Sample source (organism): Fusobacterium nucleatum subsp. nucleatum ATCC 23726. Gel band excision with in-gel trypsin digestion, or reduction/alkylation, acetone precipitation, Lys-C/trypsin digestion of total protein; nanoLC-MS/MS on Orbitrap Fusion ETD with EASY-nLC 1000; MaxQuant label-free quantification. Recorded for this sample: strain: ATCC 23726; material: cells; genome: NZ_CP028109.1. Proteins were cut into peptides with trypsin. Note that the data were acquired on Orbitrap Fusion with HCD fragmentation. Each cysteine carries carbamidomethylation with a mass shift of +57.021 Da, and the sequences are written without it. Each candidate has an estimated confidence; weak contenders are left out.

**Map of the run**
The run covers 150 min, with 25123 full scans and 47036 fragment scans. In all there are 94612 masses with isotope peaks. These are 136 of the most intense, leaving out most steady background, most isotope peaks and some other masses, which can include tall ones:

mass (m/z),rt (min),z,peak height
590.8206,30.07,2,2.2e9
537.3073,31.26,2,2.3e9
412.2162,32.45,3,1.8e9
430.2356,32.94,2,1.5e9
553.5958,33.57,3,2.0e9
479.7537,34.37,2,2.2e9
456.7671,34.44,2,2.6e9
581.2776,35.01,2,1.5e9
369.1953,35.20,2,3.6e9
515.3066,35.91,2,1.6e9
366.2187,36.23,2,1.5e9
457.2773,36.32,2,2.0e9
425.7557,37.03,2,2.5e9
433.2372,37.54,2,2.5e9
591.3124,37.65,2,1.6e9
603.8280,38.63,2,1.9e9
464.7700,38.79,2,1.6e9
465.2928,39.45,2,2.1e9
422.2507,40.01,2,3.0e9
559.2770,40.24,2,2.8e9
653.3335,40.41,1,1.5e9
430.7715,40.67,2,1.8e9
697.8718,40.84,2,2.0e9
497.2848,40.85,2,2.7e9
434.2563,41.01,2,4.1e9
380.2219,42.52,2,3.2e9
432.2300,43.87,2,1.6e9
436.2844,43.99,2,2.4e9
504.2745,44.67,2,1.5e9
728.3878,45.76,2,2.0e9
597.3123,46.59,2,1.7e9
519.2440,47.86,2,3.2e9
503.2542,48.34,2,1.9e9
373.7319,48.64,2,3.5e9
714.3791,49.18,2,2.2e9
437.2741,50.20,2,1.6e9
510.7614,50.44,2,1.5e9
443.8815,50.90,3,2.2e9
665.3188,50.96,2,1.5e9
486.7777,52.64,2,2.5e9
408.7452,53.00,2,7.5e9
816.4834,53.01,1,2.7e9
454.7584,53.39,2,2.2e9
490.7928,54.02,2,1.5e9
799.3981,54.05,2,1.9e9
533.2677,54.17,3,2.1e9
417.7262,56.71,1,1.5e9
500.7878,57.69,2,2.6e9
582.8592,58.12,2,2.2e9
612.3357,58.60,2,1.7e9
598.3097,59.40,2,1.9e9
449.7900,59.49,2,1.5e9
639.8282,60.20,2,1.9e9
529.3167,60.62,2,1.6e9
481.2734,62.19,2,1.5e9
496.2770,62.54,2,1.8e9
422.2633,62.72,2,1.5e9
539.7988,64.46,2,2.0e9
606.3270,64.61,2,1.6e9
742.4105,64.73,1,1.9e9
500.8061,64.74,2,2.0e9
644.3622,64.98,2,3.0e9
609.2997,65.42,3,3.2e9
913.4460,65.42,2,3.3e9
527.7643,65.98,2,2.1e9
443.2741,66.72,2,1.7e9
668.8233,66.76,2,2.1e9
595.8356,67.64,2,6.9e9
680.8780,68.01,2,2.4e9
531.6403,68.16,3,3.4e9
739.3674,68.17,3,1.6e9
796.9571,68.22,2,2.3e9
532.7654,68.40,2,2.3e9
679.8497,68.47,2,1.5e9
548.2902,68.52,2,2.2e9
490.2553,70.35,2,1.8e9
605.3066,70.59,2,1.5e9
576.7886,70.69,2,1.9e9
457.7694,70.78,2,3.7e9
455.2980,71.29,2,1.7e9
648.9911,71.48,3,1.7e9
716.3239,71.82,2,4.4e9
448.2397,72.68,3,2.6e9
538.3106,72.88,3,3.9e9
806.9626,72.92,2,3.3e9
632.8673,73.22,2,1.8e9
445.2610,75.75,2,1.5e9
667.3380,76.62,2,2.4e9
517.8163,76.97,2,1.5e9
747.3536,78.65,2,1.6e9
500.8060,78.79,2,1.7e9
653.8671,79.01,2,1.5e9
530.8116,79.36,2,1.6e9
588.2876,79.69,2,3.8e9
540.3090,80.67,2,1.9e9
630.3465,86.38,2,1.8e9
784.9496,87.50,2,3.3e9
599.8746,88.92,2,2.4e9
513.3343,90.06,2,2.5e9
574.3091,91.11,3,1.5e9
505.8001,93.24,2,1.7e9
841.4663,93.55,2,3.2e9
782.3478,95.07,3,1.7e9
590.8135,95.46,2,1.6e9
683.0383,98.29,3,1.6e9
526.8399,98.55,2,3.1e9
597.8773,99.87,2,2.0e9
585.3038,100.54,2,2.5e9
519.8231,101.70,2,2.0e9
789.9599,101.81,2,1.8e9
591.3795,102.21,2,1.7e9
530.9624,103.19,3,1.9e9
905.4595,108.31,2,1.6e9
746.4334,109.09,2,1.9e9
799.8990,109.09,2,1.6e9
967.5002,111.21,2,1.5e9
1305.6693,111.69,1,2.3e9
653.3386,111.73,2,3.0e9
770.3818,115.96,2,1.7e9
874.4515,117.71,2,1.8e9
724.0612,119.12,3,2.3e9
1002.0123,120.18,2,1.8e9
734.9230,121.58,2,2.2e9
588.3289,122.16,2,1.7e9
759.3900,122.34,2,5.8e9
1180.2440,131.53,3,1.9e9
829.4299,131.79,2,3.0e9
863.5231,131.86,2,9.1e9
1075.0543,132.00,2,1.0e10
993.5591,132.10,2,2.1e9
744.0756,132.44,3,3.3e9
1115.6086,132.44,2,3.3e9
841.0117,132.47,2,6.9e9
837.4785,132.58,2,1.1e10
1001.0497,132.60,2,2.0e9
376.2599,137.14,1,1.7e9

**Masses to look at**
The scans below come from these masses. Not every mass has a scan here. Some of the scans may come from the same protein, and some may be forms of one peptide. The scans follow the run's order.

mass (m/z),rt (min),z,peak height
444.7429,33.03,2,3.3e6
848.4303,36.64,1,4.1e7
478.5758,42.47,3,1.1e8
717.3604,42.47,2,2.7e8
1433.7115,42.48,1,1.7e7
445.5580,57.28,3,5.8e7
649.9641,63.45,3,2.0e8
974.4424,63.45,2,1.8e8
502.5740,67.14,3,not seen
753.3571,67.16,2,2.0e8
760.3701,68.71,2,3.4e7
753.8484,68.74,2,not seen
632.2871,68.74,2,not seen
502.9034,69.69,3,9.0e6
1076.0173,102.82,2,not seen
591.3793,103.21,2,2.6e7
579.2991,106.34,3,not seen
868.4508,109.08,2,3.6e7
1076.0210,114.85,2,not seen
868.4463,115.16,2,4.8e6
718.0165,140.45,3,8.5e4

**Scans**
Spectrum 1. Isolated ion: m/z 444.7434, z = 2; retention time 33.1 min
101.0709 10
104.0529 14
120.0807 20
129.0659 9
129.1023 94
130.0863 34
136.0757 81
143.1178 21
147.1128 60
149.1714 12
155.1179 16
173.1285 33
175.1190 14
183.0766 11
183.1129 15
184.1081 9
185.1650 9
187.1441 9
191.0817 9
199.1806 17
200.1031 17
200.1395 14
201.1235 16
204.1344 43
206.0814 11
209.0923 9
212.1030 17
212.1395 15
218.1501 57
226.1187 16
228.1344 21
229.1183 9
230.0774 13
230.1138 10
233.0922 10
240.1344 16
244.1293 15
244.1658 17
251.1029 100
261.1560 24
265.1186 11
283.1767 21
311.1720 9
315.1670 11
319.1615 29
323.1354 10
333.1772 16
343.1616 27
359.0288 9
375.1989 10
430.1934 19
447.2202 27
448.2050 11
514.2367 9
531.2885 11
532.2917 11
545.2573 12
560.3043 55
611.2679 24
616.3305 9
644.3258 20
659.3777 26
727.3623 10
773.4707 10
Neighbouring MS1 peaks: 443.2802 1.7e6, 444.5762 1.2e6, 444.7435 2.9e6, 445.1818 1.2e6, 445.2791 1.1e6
Top candidate: AGTVLNDAK, 0.99
Source protein: D-galactose/methyl-galactoside binding periplasmic protein MglB (mglB, D5RD12)
Interpreted peaks: 129.10 (y1-H2O); 147.11 (y1); 218.15 (y2); 560.30 (y5); 130.09 (y1-NH3); 343.16 (int(LND)); 447.22 (y4); 659.38 (y6); 430.19 (y4-NH3); 212.10 (b3-H2O); 333.18 (y3); 201.12 (y2-NH3); 200.14 (y2-H2O); 315.17 (y3-H2O); 230.11 (b3); 101.07 (a2); 311.17 (b4-H2O); 129.07 (b2)

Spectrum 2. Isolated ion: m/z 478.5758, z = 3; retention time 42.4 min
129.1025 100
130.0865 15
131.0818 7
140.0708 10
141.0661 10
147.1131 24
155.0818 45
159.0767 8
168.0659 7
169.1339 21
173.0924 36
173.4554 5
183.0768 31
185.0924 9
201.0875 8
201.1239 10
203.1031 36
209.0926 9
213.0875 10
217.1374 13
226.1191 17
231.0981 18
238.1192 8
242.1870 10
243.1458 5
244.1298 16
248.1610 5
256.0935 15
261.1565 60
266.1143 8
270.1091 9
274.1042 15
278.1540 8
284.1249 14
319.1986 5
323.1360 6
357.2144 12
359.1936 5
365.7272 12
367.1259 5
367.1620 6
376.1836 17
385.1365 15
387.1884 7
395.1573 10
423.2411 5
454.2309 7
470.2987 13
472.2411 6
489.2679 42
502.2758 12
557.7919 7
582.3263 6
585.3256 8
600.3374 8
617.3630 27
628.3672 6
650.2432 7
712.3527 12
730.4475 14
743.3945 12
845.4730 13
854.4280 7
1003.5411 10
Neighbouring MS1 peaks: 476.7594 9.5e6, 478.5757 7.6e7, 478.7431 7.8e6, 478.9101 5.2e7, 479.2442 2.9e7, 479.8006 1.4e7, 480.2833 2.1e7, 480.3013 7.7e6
Top candidate: EATEGTDLKLDNK, 0.99
Source protein: D-galactose/methyl-galactoside binding periplasmic protein MglB (mglB, D5RD12)
Interpreted peaks: 129.10 (y1-H2O); 261.16 (y2); 489.27 (y4); 173.09 (a2); 203.10 (int(TE-CO)); 183.08 (b2-H2O); 617.36 (y5); 147.11 (y1); 231.10 (int(TE)); 376.18 (y3); 244.13 (y2-NH3); 256.09 (int(GTD-H2O)); 274.10 (int(GTD)); 130.09 (y1-NH3); 730.45 (y6); 284.12 (b3-H2O); 470.30 (int(DLKL)); 845.47 (y7); 502.28 (y9(2+)); 357.21 (y6-NH3(2+)); 365.73 (y6(2+)); 242.19 (int(LK)); 141.07 (int(GT-H2O)); 213.09 (int(TE-H2O)); 1003.54 (y9); 159.08 (int(GT)); 201.09 (b2); 600.34 (y5-NH3); 557.79 (y10-H2O(2+)); 387.19 (int(GTDL)); 131.08 (y2(2+)); 472.24 (y4-NH3); 423.24 (y7(2+)); 243.15 (y2-H2O)

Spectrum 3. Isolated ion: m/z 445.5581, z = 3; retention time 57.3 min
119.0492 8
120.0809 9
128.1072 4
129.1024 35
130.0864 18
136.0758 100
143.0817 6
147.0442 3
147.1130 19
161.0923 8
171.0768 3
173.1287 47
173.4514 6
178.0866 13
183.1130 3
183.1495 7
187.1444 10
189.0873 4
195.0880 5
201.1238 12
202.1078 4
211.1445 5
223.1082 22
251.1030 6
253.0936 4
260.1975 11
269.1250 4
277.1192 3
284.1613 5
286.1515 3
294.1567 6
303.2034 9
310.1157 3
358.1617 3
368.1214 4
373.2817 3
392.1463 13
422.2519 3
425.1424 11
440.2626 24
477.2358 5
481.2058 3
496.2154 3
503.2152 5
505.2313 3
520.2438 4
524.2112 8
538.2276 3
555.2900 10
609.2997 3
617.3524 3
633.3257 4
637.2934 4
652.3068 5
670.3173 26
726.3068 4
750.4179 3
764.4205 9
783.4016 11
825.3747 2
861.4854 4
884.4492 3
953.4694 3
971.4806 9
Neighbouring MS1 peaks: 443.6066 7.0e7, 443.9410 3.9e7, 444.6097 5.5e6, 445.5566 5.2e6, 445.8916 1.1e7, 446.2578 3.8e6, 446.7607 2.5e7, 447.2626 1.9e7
Top candidate: YSISTLN(deam)DHGVK, 0.99
Source protein: D-galactose/methyl-galactoside binding periplasmic protein MglB (mglB, D5RD12)
Interpreted peaks: 136.08 (imm Y); 173.13 (int(SI-CO)); 129.10 (y1-H2O); 670.32 (y6); 440.26 (y4); 223.11 (a2); 147.11 (y1); 130.09 (y1-NH3); 201.12 (int(SI)); 425.14 (int(N(deam)DHG)); 783.40 (y7); 555.29 (y5); 971.48 (y9); 303.20 (y3); 161.09 (int(ST-CO)); 251.10 (b2); 294.16 (int(HGV)); 195.09 (int(HG)); 652.31 (y6-H2O); 477.24 (y9-H2O(2+)); 253.09 (int(DH)); 189.09 (int(ST)); 368.12 (int(N(deam)DH)); 171.08 (int(ST-H2O)); 183.11 (int(SI-H2O)); 884.45 (y8); 422.25 (y4-H2O); 310.12 (int(DHG)); 481.21 (int(LN(deam)DH)); 953.47 (y9-H2O)

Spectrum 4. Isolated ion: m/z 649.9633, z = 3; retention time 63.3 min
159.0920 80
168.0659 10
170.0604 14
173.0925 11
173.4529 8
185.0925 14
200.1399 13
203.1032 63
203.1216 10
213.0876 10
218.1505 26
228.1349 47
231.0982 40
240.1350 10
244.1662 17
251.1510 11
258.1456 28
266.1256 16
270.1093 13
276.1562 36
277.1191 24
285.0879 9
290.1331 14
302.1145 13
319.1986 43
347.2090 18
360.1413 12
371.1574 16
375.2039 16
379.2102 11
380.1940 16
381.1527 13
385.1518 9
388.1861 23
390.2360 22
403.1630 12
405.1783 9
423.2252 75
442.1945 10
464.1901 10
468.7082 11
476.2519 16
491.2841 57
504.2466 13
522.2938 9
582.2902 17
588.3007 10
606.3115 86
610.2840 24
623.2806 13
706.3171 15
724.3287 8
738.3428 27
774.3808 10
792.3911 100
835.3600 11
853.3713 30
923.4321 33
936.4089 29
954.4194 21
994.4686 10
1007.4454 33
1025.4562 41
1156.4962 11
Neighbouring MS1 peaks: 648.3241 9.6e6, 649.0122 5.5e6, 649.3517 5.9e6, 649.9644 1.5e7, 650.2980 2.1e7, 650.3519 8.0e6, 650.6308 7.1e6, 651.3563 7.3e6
Top candidate: TEELHQDTAMWDTATAK, 0.99
Source protein: D-galactose/methyl-galactoside binding periplasmic protein MglB (mglB, D5RD12)
Interpreted peaks: 792.39 (y7); 606.31 (y6); 159.09 (imm W); 203.10 (a2); 491.28 (y5); 319.20 (y3); 1025.46 (b9); 231.10 (b2); 923.43 (y8); 1007.45 (b9-H2O); 853.37 (b7); 936.41 (b8-H2O); 738.34 (b6); 218.15 (y2); 610.28 (b5); 388.19 (y7-NH3(2+)); 390.24 (y4); 954.42 (b8); 582.29 (a5); 380.19 (int(ELH)); 266.13 (int(HQ)); 381.15 (int(HQD)); 200.14 (y2-H2O); 302.11 (int(WD)); 360.14 (b3); 403.16 (int(WDT)); 835.36 (b7-H2O); 1156.50 (b10); 251.15 (int(LH)); 379.21 (int(LHQ)); 468.71 (b8-H2O(2+)); 173.09 (int(TA)); 588.30 (y6-H2O); 994.47 (y9); 774.38 (y7-H2O); 213.09 (b2-H2O); 385.15 (int(WDT-H2O))

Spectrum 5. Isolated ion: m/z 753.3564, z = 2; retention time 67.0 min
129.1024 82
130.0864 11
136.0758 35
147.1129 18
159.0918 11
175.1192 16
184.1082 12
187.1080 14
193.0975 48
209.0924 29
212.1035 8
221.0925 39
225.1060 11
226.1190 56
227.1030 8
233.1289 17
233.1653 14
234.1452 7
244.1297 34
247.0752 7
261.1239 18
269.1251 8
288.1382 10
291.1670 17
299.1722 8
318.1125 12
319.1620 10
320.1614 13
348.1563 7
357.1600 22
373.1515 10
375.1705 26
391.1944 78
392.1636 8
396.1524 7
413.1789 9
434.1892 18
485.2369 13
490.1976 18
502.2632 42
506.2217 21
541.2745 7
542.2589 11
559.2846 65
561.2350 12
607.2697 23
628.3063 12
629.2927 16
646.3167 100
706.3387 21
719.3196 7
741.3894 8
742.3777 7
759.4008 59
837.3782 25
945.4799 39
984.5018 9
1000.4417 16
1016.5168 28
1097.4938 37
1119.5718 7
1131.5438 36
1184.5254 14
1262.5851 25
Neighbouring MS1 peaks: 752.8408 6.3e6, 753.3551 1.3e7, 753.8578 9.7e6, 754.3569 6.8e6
Top candidate: DKMDAWLSGPNGSK, 0.99
Source protein: D-galactose/methyl-galactoside binding periplasmic protein MglB (mglB, D5RD12)
Interpreted peaks: 646.32 (y7); 129.10 (y1-H2O); 559.28 (y6); 759.40 (y8); 226.12 (b2-H2O); 502.26 (y5); 945.48 (y9); 1131.54 (y11); 244.13 (b2); 1016.52 (y10); 375.17 (b3); 1262.59 (y12); 357.16 (b3-H2O); 490.20 (b4); 147.11 (y1); 291.17 (y3); 629.29 (y7-NH3); 485.24 (y5-NH3); 318.11 (int(MDA)); 561.24 (b5); 628.31 (y7-H2O); 184.11 (int(PN-CO)); 159.09 (imm W); 130.09 (y1-NH3); 542.26 (y6-NH3); 373.15 (int(DAW)); 212.10 (int(PN)); 227.10 (b2-NH3); 269.13 (int(GPN)); 741.39 (y8-H2O); 541.27 (y6-H2O); 234.15 (y2); 742.38 (y8-NH3); 247.08 (int(MD))

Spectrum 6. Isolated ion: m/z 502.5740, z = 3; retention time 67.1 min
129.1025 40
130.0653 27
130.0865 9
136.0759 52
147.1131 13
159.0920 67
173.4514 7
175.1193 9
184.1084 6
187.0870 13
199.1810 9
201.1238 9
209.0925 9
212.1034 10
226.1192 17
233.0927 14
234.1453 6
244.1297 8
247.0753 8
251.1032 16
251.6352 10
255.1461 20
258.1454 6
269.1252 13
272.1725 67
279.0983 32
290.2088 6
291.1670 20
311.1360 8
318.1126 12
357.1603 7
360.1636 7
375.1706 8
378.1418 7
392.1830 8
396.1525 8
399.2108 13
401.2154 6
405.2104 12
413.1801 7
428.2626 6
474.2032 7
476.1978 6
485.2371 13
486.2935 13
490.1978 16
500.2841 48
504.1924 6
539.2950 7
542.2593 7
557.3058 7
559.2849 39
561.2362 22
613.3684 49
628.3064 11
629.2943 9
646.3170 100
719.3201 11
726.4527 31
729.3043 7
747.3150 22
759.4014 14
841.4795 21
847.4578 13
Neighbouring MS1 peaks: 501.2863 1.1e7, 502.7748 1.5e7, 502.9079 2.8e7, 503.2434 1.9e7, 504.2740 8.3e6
Same neutral mass as scan 5, at another charge and at about the same time. Recurring here: that scan's b4, b5, y1, y2, y3, y6, y7 and y8.
Top candidate: DKMDAWLSGPNGSK, 0.99
Source protein: D-galactose/methyl-galactoside binding periplasmic protein MglB (mglB, D5RD12)
Interpreted peaks: 646.32 (y7); 159.09 (imm W); 129.10 (y1-H2O); 559.28 (y6); 561.24 (b5); 747.32 (b6); 291.17 (y3); 226.12 (b2-H2O); 490.20 (b4); 759.40 (y8); 147.11 (y1); 269.13 (int(GPN)); 485.24 (y5-NH3); 318.11 (int(MDA)); 405.21 (y4); 628.31 (y7-H2O); 719.32 (a6); 251.64 (y5(2+)); 629.29 (y7-NH3); 130.09 (y1-NH3); 244.13 (b2); 375.17 (b3); 357.16 (b3-H2O); 542.26 (y6-NH3); 729.30 (b6-H2O); 234.15 (y2); 258.15 (int(LSG)); 504.19 (int(MDAW))

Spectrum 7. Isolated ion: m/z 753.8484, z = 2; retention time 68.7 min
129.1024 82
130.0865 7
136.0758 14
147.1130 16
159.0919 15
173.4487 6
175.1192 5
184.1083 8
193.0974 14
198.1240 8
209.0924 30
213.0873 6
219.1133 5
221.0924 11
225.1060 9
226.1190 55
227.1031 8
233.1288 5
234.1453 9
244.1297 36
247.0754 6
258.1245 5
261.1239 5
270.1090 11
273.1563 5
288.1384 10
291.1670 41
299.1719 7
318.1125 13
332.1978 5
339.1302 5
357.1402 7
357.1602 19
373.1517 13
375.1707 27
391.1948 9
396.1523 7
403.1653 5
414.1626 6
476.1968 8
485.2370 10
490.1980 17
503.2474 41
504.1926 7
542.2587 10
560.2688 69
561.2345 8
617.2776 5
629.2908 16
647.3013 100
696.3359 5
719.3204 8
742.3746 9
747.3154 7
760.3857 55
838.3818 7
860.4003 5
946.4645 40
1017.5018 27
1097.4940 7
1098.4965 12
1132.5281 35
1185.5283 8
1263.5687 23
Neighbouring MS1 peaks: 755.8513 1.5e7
Relative to scan 6, the neutral mass is about 0.98 Da heavier. Recurring here: that scan's b2, b3, b4, b5, b6, y1, y2 and y3. Moved by the same mass: scan 6's y6 to 560.27, y7 to 647.30, y8 to 760.39.
Top candidate: DKMDAWLSGPN(deam)GSK, 0.99
Source protein: D-galactose/methyl-galactoside binding periplasmic protein MglB (mglB, D5RD12)
Interpreted peaks: 647.30 (y7); 129.10 (y1-H2O); 560.27 (y6); 760.39 (y8); 226.12 (b2-H2O); 291.17 (y3); 503.25 (y5); 946.46 (y9); 244.13 (b2); 1132.53 (y11); 1017.50 (y10); 375.17 (b3); 1263.57 (y12); 357.16 (b3-H2O); 490.20 (b4); 629.29 (y7-H2O); 147.11 (y1); 159.09 (imm W); 318.11 (int(MDA)); 373.15 (int(DAW)); 270.11 (int(GPN(deam))); 485.24 (y5-H2O); 542.26 (y6-H2O); 742.37 (y8-H2O); 234.15 (y2); 719.32 (a6); 561.23 (b5); 227.10 (b2-NH3); 130.09 (y1-NH3); 747.32 (b6); 357.14 (int(SGPN(deam))); 504.19 (int(MDAW)); 247.08 (int(MD)); 213.09 (int(PN(deam))); 258.12 (int(AW)); 696.34 (y13(2+)); 860.40 (b7); 273.16 (y3-H2O)

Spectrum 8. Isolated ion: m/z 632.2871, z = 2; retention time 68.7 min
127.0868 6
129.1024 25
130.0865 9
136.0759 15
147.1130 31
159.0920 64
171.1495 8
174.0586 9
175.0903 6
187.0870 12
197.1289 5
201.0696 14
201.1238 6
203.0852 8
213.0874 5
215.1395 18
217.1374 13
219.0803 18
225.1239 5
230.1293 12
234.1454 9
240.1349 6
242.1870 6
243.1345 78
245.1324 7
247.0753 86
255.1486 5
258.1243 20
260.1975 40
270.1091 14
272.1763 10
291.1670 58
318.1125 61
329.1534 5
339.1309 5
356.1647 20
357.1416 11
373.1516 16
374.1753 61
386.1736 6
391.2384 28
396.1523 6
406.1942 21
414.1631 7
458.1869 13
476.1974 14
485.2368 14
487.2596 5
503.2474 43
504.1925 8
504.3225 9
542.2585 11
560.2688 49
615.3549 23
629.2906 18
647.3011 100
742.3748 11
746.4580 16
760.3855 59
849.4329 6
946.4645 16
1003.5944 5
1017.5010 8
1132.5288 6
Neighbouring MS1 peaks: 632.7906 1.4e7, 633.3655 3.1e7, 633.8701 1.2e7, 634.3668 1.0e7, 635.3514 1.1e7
Against scan 7, the neutral mass is about 243.12 Da lighter. Recurring here: scan 7's y3, y5, y6, y7, y8, y9, y10 and y11. Moved by the same mass: that scan's b4 to 247.08 (b2 here), b5 to 318.11 (b3 here), b6 to 504.19 (b4 here).
Top candidate: MDAWLSGPN(deam)GSK, 0.99
Source protein: D-galactose/methyl-galactoside binding periplasmic protein MglB (mglB, D5RD12)
Interpreted peaks: 647.30 (y7); 247.08 (b2); 159.09 (imm W); 318.11 (b3); 760.39 (y8); 291.17 (y3); 560.27 (y6); 503.25 (y5); 147.11 (y1); 129.10 (y1-H2O); 406.19 (y4); 258.12 (int(AW)); 219.08 (a2); 629.29 (y7-H2O); 946.46 (y9); 373.15 (int(DAW)); 476.20 (a4); 485.24 (y5-H2O); 270.11 (int(GPN(deam))); 230.13 (int(AW-CO)); 357.14 (int(SGPN(deam))); 542.26 (y6-H2O); 742.37 (y8-H2O); 234.15 (y2); 130.09 (y1-NH3); 1017.50 (y10); 504.19 (b4); 201.12 (int(LS)); 1132.53 (y11); 213.09 (int(PN(deam)))

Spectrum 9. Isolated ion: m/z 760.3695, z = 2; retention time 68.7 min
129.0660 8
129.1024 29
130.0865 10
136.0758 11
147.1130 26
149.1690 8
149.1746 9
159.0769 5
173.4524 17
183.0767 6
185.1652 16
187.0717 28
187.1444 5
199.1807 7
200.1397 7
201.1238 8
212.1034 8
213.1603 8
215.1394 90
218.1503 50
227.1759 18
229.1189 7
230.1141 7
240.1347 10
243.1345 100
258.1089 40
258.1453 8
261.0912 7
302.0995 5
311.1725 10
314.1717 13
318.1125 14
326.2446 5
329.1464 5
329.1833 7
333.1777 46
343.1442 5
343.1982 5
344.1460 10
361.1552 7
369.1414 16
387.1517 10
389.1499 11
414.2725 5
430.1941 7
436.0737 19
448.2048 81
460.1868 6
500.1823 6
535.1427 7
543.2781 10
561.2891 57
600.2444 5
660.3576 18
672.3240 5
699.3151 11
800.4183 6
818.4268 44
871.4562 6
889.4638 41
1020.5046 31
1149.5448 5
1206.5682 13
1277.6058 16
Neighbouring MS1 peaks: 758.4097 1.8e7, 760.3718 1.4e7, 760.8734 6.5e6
Against scan 1, the neutral mass is about 631.25 Da heavier. The peaks in common include that scan's y1, y2 and y3.
Top candidate: IEAGEMAGTVLN(deam)DAK, 0.99
Source protein: D-galactose/methyl-galactoside binding periplasmic protein MglB (mglB, D5RD12)
Interpreted peaks: 243.13 (b2); 215.14 (a2); 448.20 (y4); 561.29 (y5); 218.15 (y2); 333.18 (y3); 818.43 (y8); 889.46 (y9); 258.11 (int(EAG)); 1020.50 (y10); 129.10 (y1-H2O); 187.07 (int(GE)); 147.11 (y1); 660.36 (y6); 185.17 (int(VL-CO)); 1277.61 (y13); 318.11 (int(GEM)); 314.17 (b3); 1206.57 (y12); 389.15 (int(AGEM)); 240.13 (int(GTV-H2O)); 387.15 (int(EAGE)); 344.15 (int(LN(deam)D)); 130.09 (y1-NH3); 543.28 (y5-H2O); 129.07 (int(AG)); 213.16 (int(VL)); 258.15 (int(GTV)); 212.10 (int(AGT-H2O)); 201.12 (y2-NH3); 230.11 (int(AGT)); 200.14 (y2-H2O); 261.09 (int(EM)); 430.19 (y4-H2O); 329.18 (int(AGTV)); 361.16 (int(MAGT)); 229.12 (int(LN(deam))); 800.42 (y8-H2O); 871.46 (y9-H2O); 159.08 (int(GT)); 302.10 (int(N(deam)DA)); 1149.54 (y11)

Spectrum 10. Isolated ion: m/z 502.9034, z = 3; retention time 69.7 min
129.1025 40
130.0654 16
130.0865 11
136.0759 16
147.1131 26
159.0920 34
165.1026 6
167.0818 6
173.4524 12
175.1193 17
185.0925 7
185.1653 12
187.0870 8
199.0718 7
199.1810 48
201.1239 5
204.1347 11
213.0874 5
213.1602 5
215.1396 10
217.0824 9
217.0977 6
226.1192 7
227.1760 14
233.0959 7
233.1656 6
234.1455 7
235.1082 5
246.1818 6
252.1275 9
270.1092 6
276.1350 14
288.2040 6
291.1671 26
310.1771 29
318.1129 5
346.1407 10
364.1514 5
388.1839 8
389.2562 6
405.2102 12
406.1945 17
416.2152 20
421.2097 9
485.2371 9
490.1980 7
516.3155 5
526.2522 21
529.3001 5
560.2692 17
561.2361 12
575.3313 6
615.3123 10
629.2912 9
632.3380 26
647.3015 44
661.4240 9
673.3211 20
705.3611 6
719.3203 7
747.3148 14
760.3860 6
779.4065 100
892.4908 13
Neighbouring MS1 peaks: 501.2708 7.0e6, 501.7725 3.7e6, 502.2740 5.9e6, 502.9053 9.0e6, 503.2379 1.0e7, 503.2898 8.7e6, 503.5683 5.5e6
The same neutral mass as scan 7, at another charge. The peaks in common include scan 7's b5, b6, y1, y2, y3, y6, y7 and y8.
Top candidate: DKMDAWLSGPN(deam)GSK, 0.95
Source protein: D-galactose/methyl-galactoside binding periplasmic protein MglB (mglB, D5RD12)
Interpreted peaks: 647.30 (y7); 129.10 (y1-H2O); 159.09 (imm W); 291.17 (y3); 147.11 (y1); 406.19 (y4); 560.27 (y6); 747.31 (b6); 561.24 (b5); 130.09 (y1-NH3); 252.13 (y5(2+)); 485.24 (y5-H2O); 629.29 (y7-H2O); 388.18 (y4-H2O); 719.32 (a6); 226.12 (b2-H2O); 234.15 (y2); 490.20 (b4); 270.11 (int(GPN(deam))); 760.39 (y8); 318.11 (int(MDA))

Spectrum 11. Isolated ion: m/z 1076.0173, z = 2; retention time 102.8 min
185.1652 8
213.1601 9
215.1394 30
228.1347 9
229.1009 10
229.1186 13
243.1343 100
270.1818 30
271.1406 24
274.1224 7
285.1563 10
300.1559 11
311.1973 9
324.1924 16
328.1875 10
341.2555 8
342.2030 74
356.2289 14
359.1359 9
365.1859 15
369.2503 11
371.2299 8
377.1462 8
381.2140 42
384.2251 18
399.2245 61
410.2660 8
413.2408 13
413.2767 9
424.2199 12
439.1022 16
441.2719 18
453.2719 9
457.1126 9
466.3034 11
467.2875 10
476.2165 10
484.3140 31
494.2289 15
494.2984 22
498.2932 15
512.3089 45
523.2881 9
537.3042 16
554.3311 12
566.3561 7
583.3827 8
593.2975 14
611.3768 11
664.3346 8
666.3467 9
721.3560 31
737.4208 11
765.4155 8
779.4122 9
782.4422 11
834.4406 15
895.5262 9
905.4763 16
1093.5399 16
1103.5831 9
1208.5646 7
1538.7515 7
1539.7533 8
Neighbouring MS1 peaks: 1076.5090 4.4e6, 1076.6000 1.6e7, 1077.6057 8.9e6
Top candidate: IEVVICNNDGMALGAVESMK via the M+1 peak, 0.75; or IEVVICN(deam)NDGMALGAVESMK, 0.10; or IEVVICNN(deam)DGMALGAVESMK, 0.05
Source protein: D-galactose/methyl-galactoside binding periplasmic protein MglB (mglB, D5RD12)
Interpreted peaks (top candidate): 243.13 (b2); 342.20 (b3); 721.36 (y7); 215.14 (a2); 441.27 (b4); 905.48 (y9); 1093.54 (y11); 324.19 (b3-H2O); 834.44 (y8); 365.19 (y3); 494.23 (y4); 593.30 (y5); 300.16 (int(AVE)); 328.19 (int(EVV)); 476.22 (y4-H2O); 413.28 (a4); 228.13 (int(GAV)); 664.33 (y6); 1208.56 (y12)

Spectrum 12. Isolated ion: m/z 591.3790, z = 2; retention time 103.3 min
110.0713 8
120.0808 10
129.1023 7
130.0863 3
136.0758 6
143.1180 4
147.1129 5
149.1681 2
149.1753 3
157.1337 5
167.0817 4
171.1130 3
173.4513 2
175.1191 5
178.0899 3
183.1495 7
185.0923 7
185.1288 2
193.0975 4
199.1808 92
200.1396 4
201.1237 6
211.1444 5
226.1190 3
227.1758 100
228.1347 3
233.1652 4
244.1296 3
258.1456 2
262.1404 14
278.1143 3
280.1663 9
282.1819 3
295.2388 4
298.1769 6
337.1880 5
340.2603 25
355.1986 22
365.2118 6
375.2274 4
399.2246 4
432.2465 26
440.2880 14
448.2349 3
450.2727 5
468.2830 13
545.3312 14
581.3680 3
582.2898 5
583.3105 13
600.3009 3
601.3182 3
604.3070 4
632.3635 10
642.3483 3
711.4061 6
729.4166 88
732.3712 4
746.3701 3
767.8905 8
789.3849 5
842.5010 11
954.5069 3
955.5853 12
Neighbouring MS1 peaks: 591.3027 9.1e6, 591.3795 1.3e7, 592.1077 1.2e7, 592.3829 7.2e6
Top candidate: IILIPSIGIDK, 0.99
Source protein: D-galactose/methyl-galactoside binding periplasmic protein MglB (mglB, D5RD12)
Interpreted peaks: 227.18 (b2); 199.18 (a2); 729.42 (y7); 432.25 (y4); 340.26 (b3); 355.20 (int(PSIG)); 262.14 (y2); 545.33 (y5); 583.31 (int(PSIGID)); 468.28 (int(PSIGI)); 955.59 (y9); 842.50 (y8); 632.36 (y6); 280.17 (int(IPS-H2O)); 129.10 (y1-H2O); 183.15 (int(IP-CO)); 185.09 (int(PS)); 298.18 (int(IPS)); 711.41 (y7-H2O); 201.12 (int(SI)); 365.21 (y7(2+)); 147.11 (y1); 211.14 (int(IP)); 143.12 (int(IG-CO)); 375.23 (y3); 167.08 (int(PS-H2O)); 399.22 (int(IGID)); 130.09 (y1-NH3); 171.11 (int(IG)); 244.13 (y2-H2O); 258.15 (int(SIG))

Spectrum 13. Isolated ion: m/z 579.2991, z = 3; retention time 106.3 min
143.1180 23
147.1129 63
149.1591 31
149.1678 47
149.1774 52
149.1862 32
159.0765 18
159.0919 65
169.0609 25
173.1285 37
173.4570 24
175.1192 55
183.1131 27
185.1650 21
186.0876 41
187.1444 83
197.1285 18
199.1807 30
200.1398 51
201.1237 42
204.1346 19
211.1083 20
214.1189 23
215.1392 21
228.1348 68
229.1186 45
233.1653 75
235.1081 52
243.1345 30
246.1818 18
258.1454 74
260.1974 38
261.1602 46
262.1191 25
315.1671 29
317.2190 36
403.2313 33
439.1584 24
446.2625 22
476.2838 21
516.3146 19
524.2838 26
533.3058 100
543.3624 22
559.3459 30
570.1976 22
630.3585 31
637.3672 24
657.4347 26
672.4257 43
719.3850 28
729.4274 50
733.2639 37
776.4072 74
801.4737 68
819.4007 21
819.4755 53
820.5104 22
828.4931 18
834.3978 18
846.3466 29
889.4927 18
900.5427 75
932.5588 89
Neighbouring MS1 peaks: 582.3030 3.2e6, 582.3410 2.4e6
Top candidate: GQASATFNMVVNLAQGK, 0.90
Source protein: D-galactose/methyl-galactoside binding periplasmic protein MglB (mglB, D5RD12)
Interpreted peaks: 147.11 (y1); 729.43 (y7); 186.09 (b2); 403.23 (y4); 630.36 (y6); 315.17 (y3-NH3); 169.06 (b2-NH3); 516.31 (y5); 204.13 (y2); 828.49 (y8)

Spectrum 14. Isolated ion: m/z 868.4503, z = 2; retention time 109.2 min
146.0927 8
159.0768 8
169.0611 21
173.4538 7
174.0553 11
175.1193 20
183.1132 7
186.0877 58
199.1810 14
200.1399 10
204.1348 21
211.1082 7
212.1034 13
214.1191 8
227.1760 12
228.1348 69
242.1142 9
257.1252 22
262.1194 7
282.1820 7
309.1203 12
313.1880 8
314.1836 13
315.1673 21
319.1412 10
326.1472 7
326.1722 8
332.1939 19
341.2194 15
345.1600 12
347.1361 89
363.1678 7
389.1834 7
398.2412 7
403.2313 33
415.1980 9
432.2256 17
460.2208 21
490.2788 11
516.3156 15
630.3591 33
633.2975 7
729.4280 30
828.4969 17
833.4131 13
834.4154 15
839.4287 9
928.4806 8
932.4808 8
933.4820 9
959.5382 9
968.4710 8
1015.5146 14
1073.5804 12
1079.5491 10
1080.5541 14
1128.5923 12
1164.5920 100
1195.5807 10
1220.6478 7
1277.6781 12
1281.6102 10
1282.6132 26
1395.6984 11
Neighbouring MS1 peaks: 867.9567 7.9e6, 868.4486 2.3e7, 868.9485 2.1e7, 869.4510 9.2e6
Same neutral mass as scan 13, in a different charge state, but 3 min later. Shared peaks include that scan's b2, y2, y4, y5, y6, y7 and y8.
Top candidate: GQASATFNMVVNLAQGK, 0.90
Source protein: D-galactose/methyl-galactoside binding periplasmic protein MglB (mglB, D5RD12)
Interpreted peaks: 186.09 (b2); 403.23 (y4); 630.36 (y6); 729.43 (y7); 257.13 (b3); 315.17 (y3-NH3); 169.06 (b2-NH3); 204.13 (y2); 332.19 (y3); 828.50 (y8); 516.32 (y5); 314.18 (y3-H2O); 1073.58 (y10); 345.16 (int(NMV)); 959.54 (y9); 415.20 (b5); 313.19 (int(VVN)); 363.17 (int(TFN)); 1220.65 (y11); 326.15 (b4-H2O); 398.24 (int(VNLA))
Another precursor seems to contribute: LNILSDFVTVNENTR, 2+, precursor 867.96. Ions: 175.12 (y1); 228.13 (b2); 341.22 (b3); 633.30 (y5); 833.41 (y7); 932.48 (y8); 1079.55 (y9); 1281.61 (y11)

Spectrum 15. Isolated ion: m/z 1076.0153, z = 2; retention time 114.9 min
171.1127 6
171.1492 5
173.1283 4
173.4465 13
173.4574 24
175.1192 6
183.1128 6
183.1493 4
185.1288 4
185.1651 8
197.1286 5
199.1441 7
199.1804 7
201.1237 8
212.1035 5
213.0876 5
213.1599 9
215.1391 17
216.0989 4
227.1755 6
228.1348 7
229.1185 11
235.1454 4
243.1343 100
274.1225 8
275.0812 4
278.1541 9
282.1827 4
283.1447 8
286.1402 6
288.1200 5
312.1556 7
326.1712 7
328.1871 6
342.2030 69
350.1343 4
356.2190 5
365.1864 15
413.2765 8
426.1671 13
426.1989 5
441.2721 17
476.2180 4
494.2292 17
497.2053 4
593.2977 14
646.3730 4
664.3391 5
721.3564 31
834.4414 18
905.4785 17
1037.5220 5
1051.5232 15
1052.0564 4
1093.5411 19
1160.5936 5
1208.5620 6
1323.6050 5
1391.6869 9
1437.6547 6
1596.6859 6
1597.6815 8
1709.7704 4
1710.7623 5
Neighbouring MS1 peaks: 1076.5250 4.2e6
Top candidate: IEVVICNN(deam)DGMALGAVESMK, 0.90; or IEVVICN(deam)NDGMALGAVESMK, 0.05
Positional isomers that this scan does not fully resolve.
Source protein: D-galactose/methyl-galactoside binding periplasmic protein MglB (mglB, D5RD12)
Interpreted peaks (top candidate): 243.13 (b2); 342.20 (b3); 721.36 (y7); 1093.54 (y11); 834.44 (y8); 494.23 (y4); 905.48 (y9); 215.14 (a2); 441.27 (b4); 365.19 (y3); 593.30 (y5); 229.12 (int(EV)); 213.16 (int(VI)); 278.15 (y2); 1597.68 (y15); 413.28 (a4); 185.17 (int(VI-CO)); 201.12 (int(EV-CO)); 274.12 (int(IC)); 228.13 (int(GAV)); 199.14 (int(VV)); 328.19 (int(EVV)); 1208.56 (y12); 171.11 (int(LG)); 171.15 (int(VV-CO)); 1710.76 (y16); 664.34 (y6); 1323.61 (y13); 476.22 (y4-H2O); 275.08 (int(CN)); 185.13 (int(AL))

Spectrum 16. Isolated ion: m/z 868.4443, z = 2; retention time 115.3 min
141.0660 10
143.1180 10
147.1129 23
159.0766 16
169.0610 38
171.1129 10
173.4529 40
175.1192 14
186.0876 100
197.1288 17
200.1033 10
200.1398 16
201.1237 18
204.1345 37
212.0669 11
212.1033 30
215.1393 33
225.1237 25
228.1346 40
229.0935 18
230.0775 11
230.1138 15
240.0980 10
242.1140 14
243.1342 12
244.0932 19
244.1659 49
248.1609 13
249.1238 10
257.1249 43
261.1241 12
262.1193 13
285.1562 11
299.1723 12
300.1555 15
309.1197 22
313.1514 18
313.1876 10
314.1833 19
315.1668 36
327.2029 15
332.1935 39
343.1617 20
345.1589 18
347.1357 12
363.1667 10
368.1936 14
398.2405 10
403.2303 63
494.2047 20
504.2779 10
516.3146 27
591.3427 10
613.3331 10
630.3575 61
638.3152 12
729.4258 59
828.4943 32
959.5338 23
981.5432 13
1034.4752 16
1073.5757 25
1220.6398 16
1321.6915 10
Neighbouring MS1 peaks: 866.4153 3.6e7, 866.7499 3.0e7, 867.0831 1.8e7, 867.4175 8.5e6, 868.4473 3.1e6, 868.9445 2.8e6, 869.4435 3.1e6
The same neutral mass as scan 13, in a different charge state, but 9 min later. The peaks in common include that scan's b2, y1, y2, y4, y5, y6, y7 and y8.
Top candidate: GQASATFNMVVNLAQGK, 0.99
Source protein: D-galactose/methyl-galactoside binding periplasmic protein MglB (mglB, D5RD12)
Interpreted peaks: 186.09 (b2); 403.23 (y4); 630.36 (y6); 729.43 (y7); 257.12 (b3); 228.13 (int(NL)); 332.19 (y3); 169.06 (b2-NH3); 204.13 (y2); 315.17 (y3-NH3); 828.49 (y8); 212.10 (int(ASA-H2O)); 516.31 (y5); 1073.58 (y10); 147.11 (y1); 959.53 (y9); 494.20 (int(TFNM)); 314.18 (y3-H2O); 345.16 (int(NMV)); 159.08 (int(AS)); 200.14 (int(NL-CO)); 1220.64 (y11); 327.20 (int(VNL)); 230.11 (int(ASA)); 262.12 (int(FN)); 299.17 (int(NLA)); 141.07 (int(AS-H2O)); 200.10 (int(QA)); 363.17 (int(TFN)); 613.33 (y6-NH3); 249.12 (int(TF)); 240.10 (b3-NH3); 1321.69 (y12); 313.19 (int(VVN)); 398.24 (int(VNLA))

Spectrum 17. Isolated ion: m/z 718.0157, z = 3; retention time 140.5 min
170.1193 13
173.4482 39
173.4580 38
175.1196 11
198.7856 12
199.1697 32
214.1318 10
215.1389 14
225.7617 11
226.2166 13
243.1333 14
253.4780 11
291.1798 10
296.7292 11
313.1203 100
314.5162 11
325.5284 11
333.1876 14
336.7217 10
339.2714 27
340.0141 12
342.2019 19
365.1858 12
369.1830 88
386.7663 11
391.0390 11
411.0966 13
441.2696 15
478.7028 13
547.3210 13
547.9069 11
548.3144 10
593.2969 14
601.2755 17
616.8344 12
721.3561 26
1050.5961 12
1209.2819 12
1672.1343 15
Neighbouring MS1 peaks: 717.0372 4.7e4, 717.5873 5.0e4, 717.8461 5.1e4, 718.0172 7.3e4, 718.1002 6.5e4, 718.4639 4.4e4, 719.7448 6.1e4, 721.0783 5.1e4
Top candidate: IEVVICNNDGMALGAVESMK via the M+2 peak, 0.85
Source protein: D-galactose/methyl-galactoside binding periplasmic protein MglB (mglB, D5RD12)
Interpreted peaks: 721.36 (y7); 342.20 (b3); 441.27 (b4); 243.13 (b2); 215.14 (a2); 593.30 (y5); 365.19 (y3)

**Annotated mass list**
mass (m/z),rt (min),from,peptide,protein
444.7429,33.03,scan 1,AGTVLNDAK,mglB
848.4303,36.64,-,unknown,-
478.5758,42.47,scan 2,EATEGTDLKLDNK,mglB
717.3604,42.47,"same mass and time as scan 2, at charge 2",EATEGTDLKLDNK,mglB
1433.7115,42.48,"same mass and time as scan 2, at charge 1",EATEGTDLKLDNK,mglB
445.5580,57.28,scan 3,YSISTLN(deam)DHGVK,mglB
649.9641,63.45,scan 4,TEELHQDTAMWDTATAK,mglB
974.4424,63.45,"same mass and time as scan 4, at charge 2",TEELHQDTAMWDTATAK,mglB
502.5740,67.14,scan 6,DKMDAWLSGPNGSK,mglB
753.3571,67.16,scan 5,DKMDAWLSGPNGSK,mglB
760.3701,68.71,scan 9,IEAGEMAGTVLN(deam)DAK,mglB
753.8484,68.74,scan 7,DKMDAWLSGPN(deam)GSK,mglB
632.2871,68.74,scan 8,MDAWLSGPN(deam)GSK,mglB
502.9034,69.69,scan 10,DKMDAWLSGPN(deam)GSK,mglB
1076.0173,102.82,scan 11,IEVVICNNDGMALGAVESMK via the M+1 peak (modification uncertain),mglB
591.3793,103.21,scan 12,IILIPSIGIDK,mglB
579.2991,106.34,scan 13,GQASATFNMVVNLAQGK,mglB
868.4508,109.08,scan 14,GQASATFNMVVNLAQGK,mglB
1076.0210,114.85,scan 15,IEVVICNN(deam)DGMALGAVESMK (site uncertain),mglB
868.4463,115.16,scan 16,GQASATFNMVVNLAQGK,mglB
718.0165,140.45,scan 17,IEVVICNNDGMALGAVESMK via the M+2 peak,mglB

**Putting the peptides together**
- Scans 1, 2, 3, 4, 5, 6, 7, 8, 9, 10, 11, 12, 13, 14, 15, 16 and 17: 10 peptides of D-galactose/methyl-galactoside binding periplasmic protein MglB (mglB, D5RD12). These scans cover residues 196-258 and 279-334 of its 341 residues.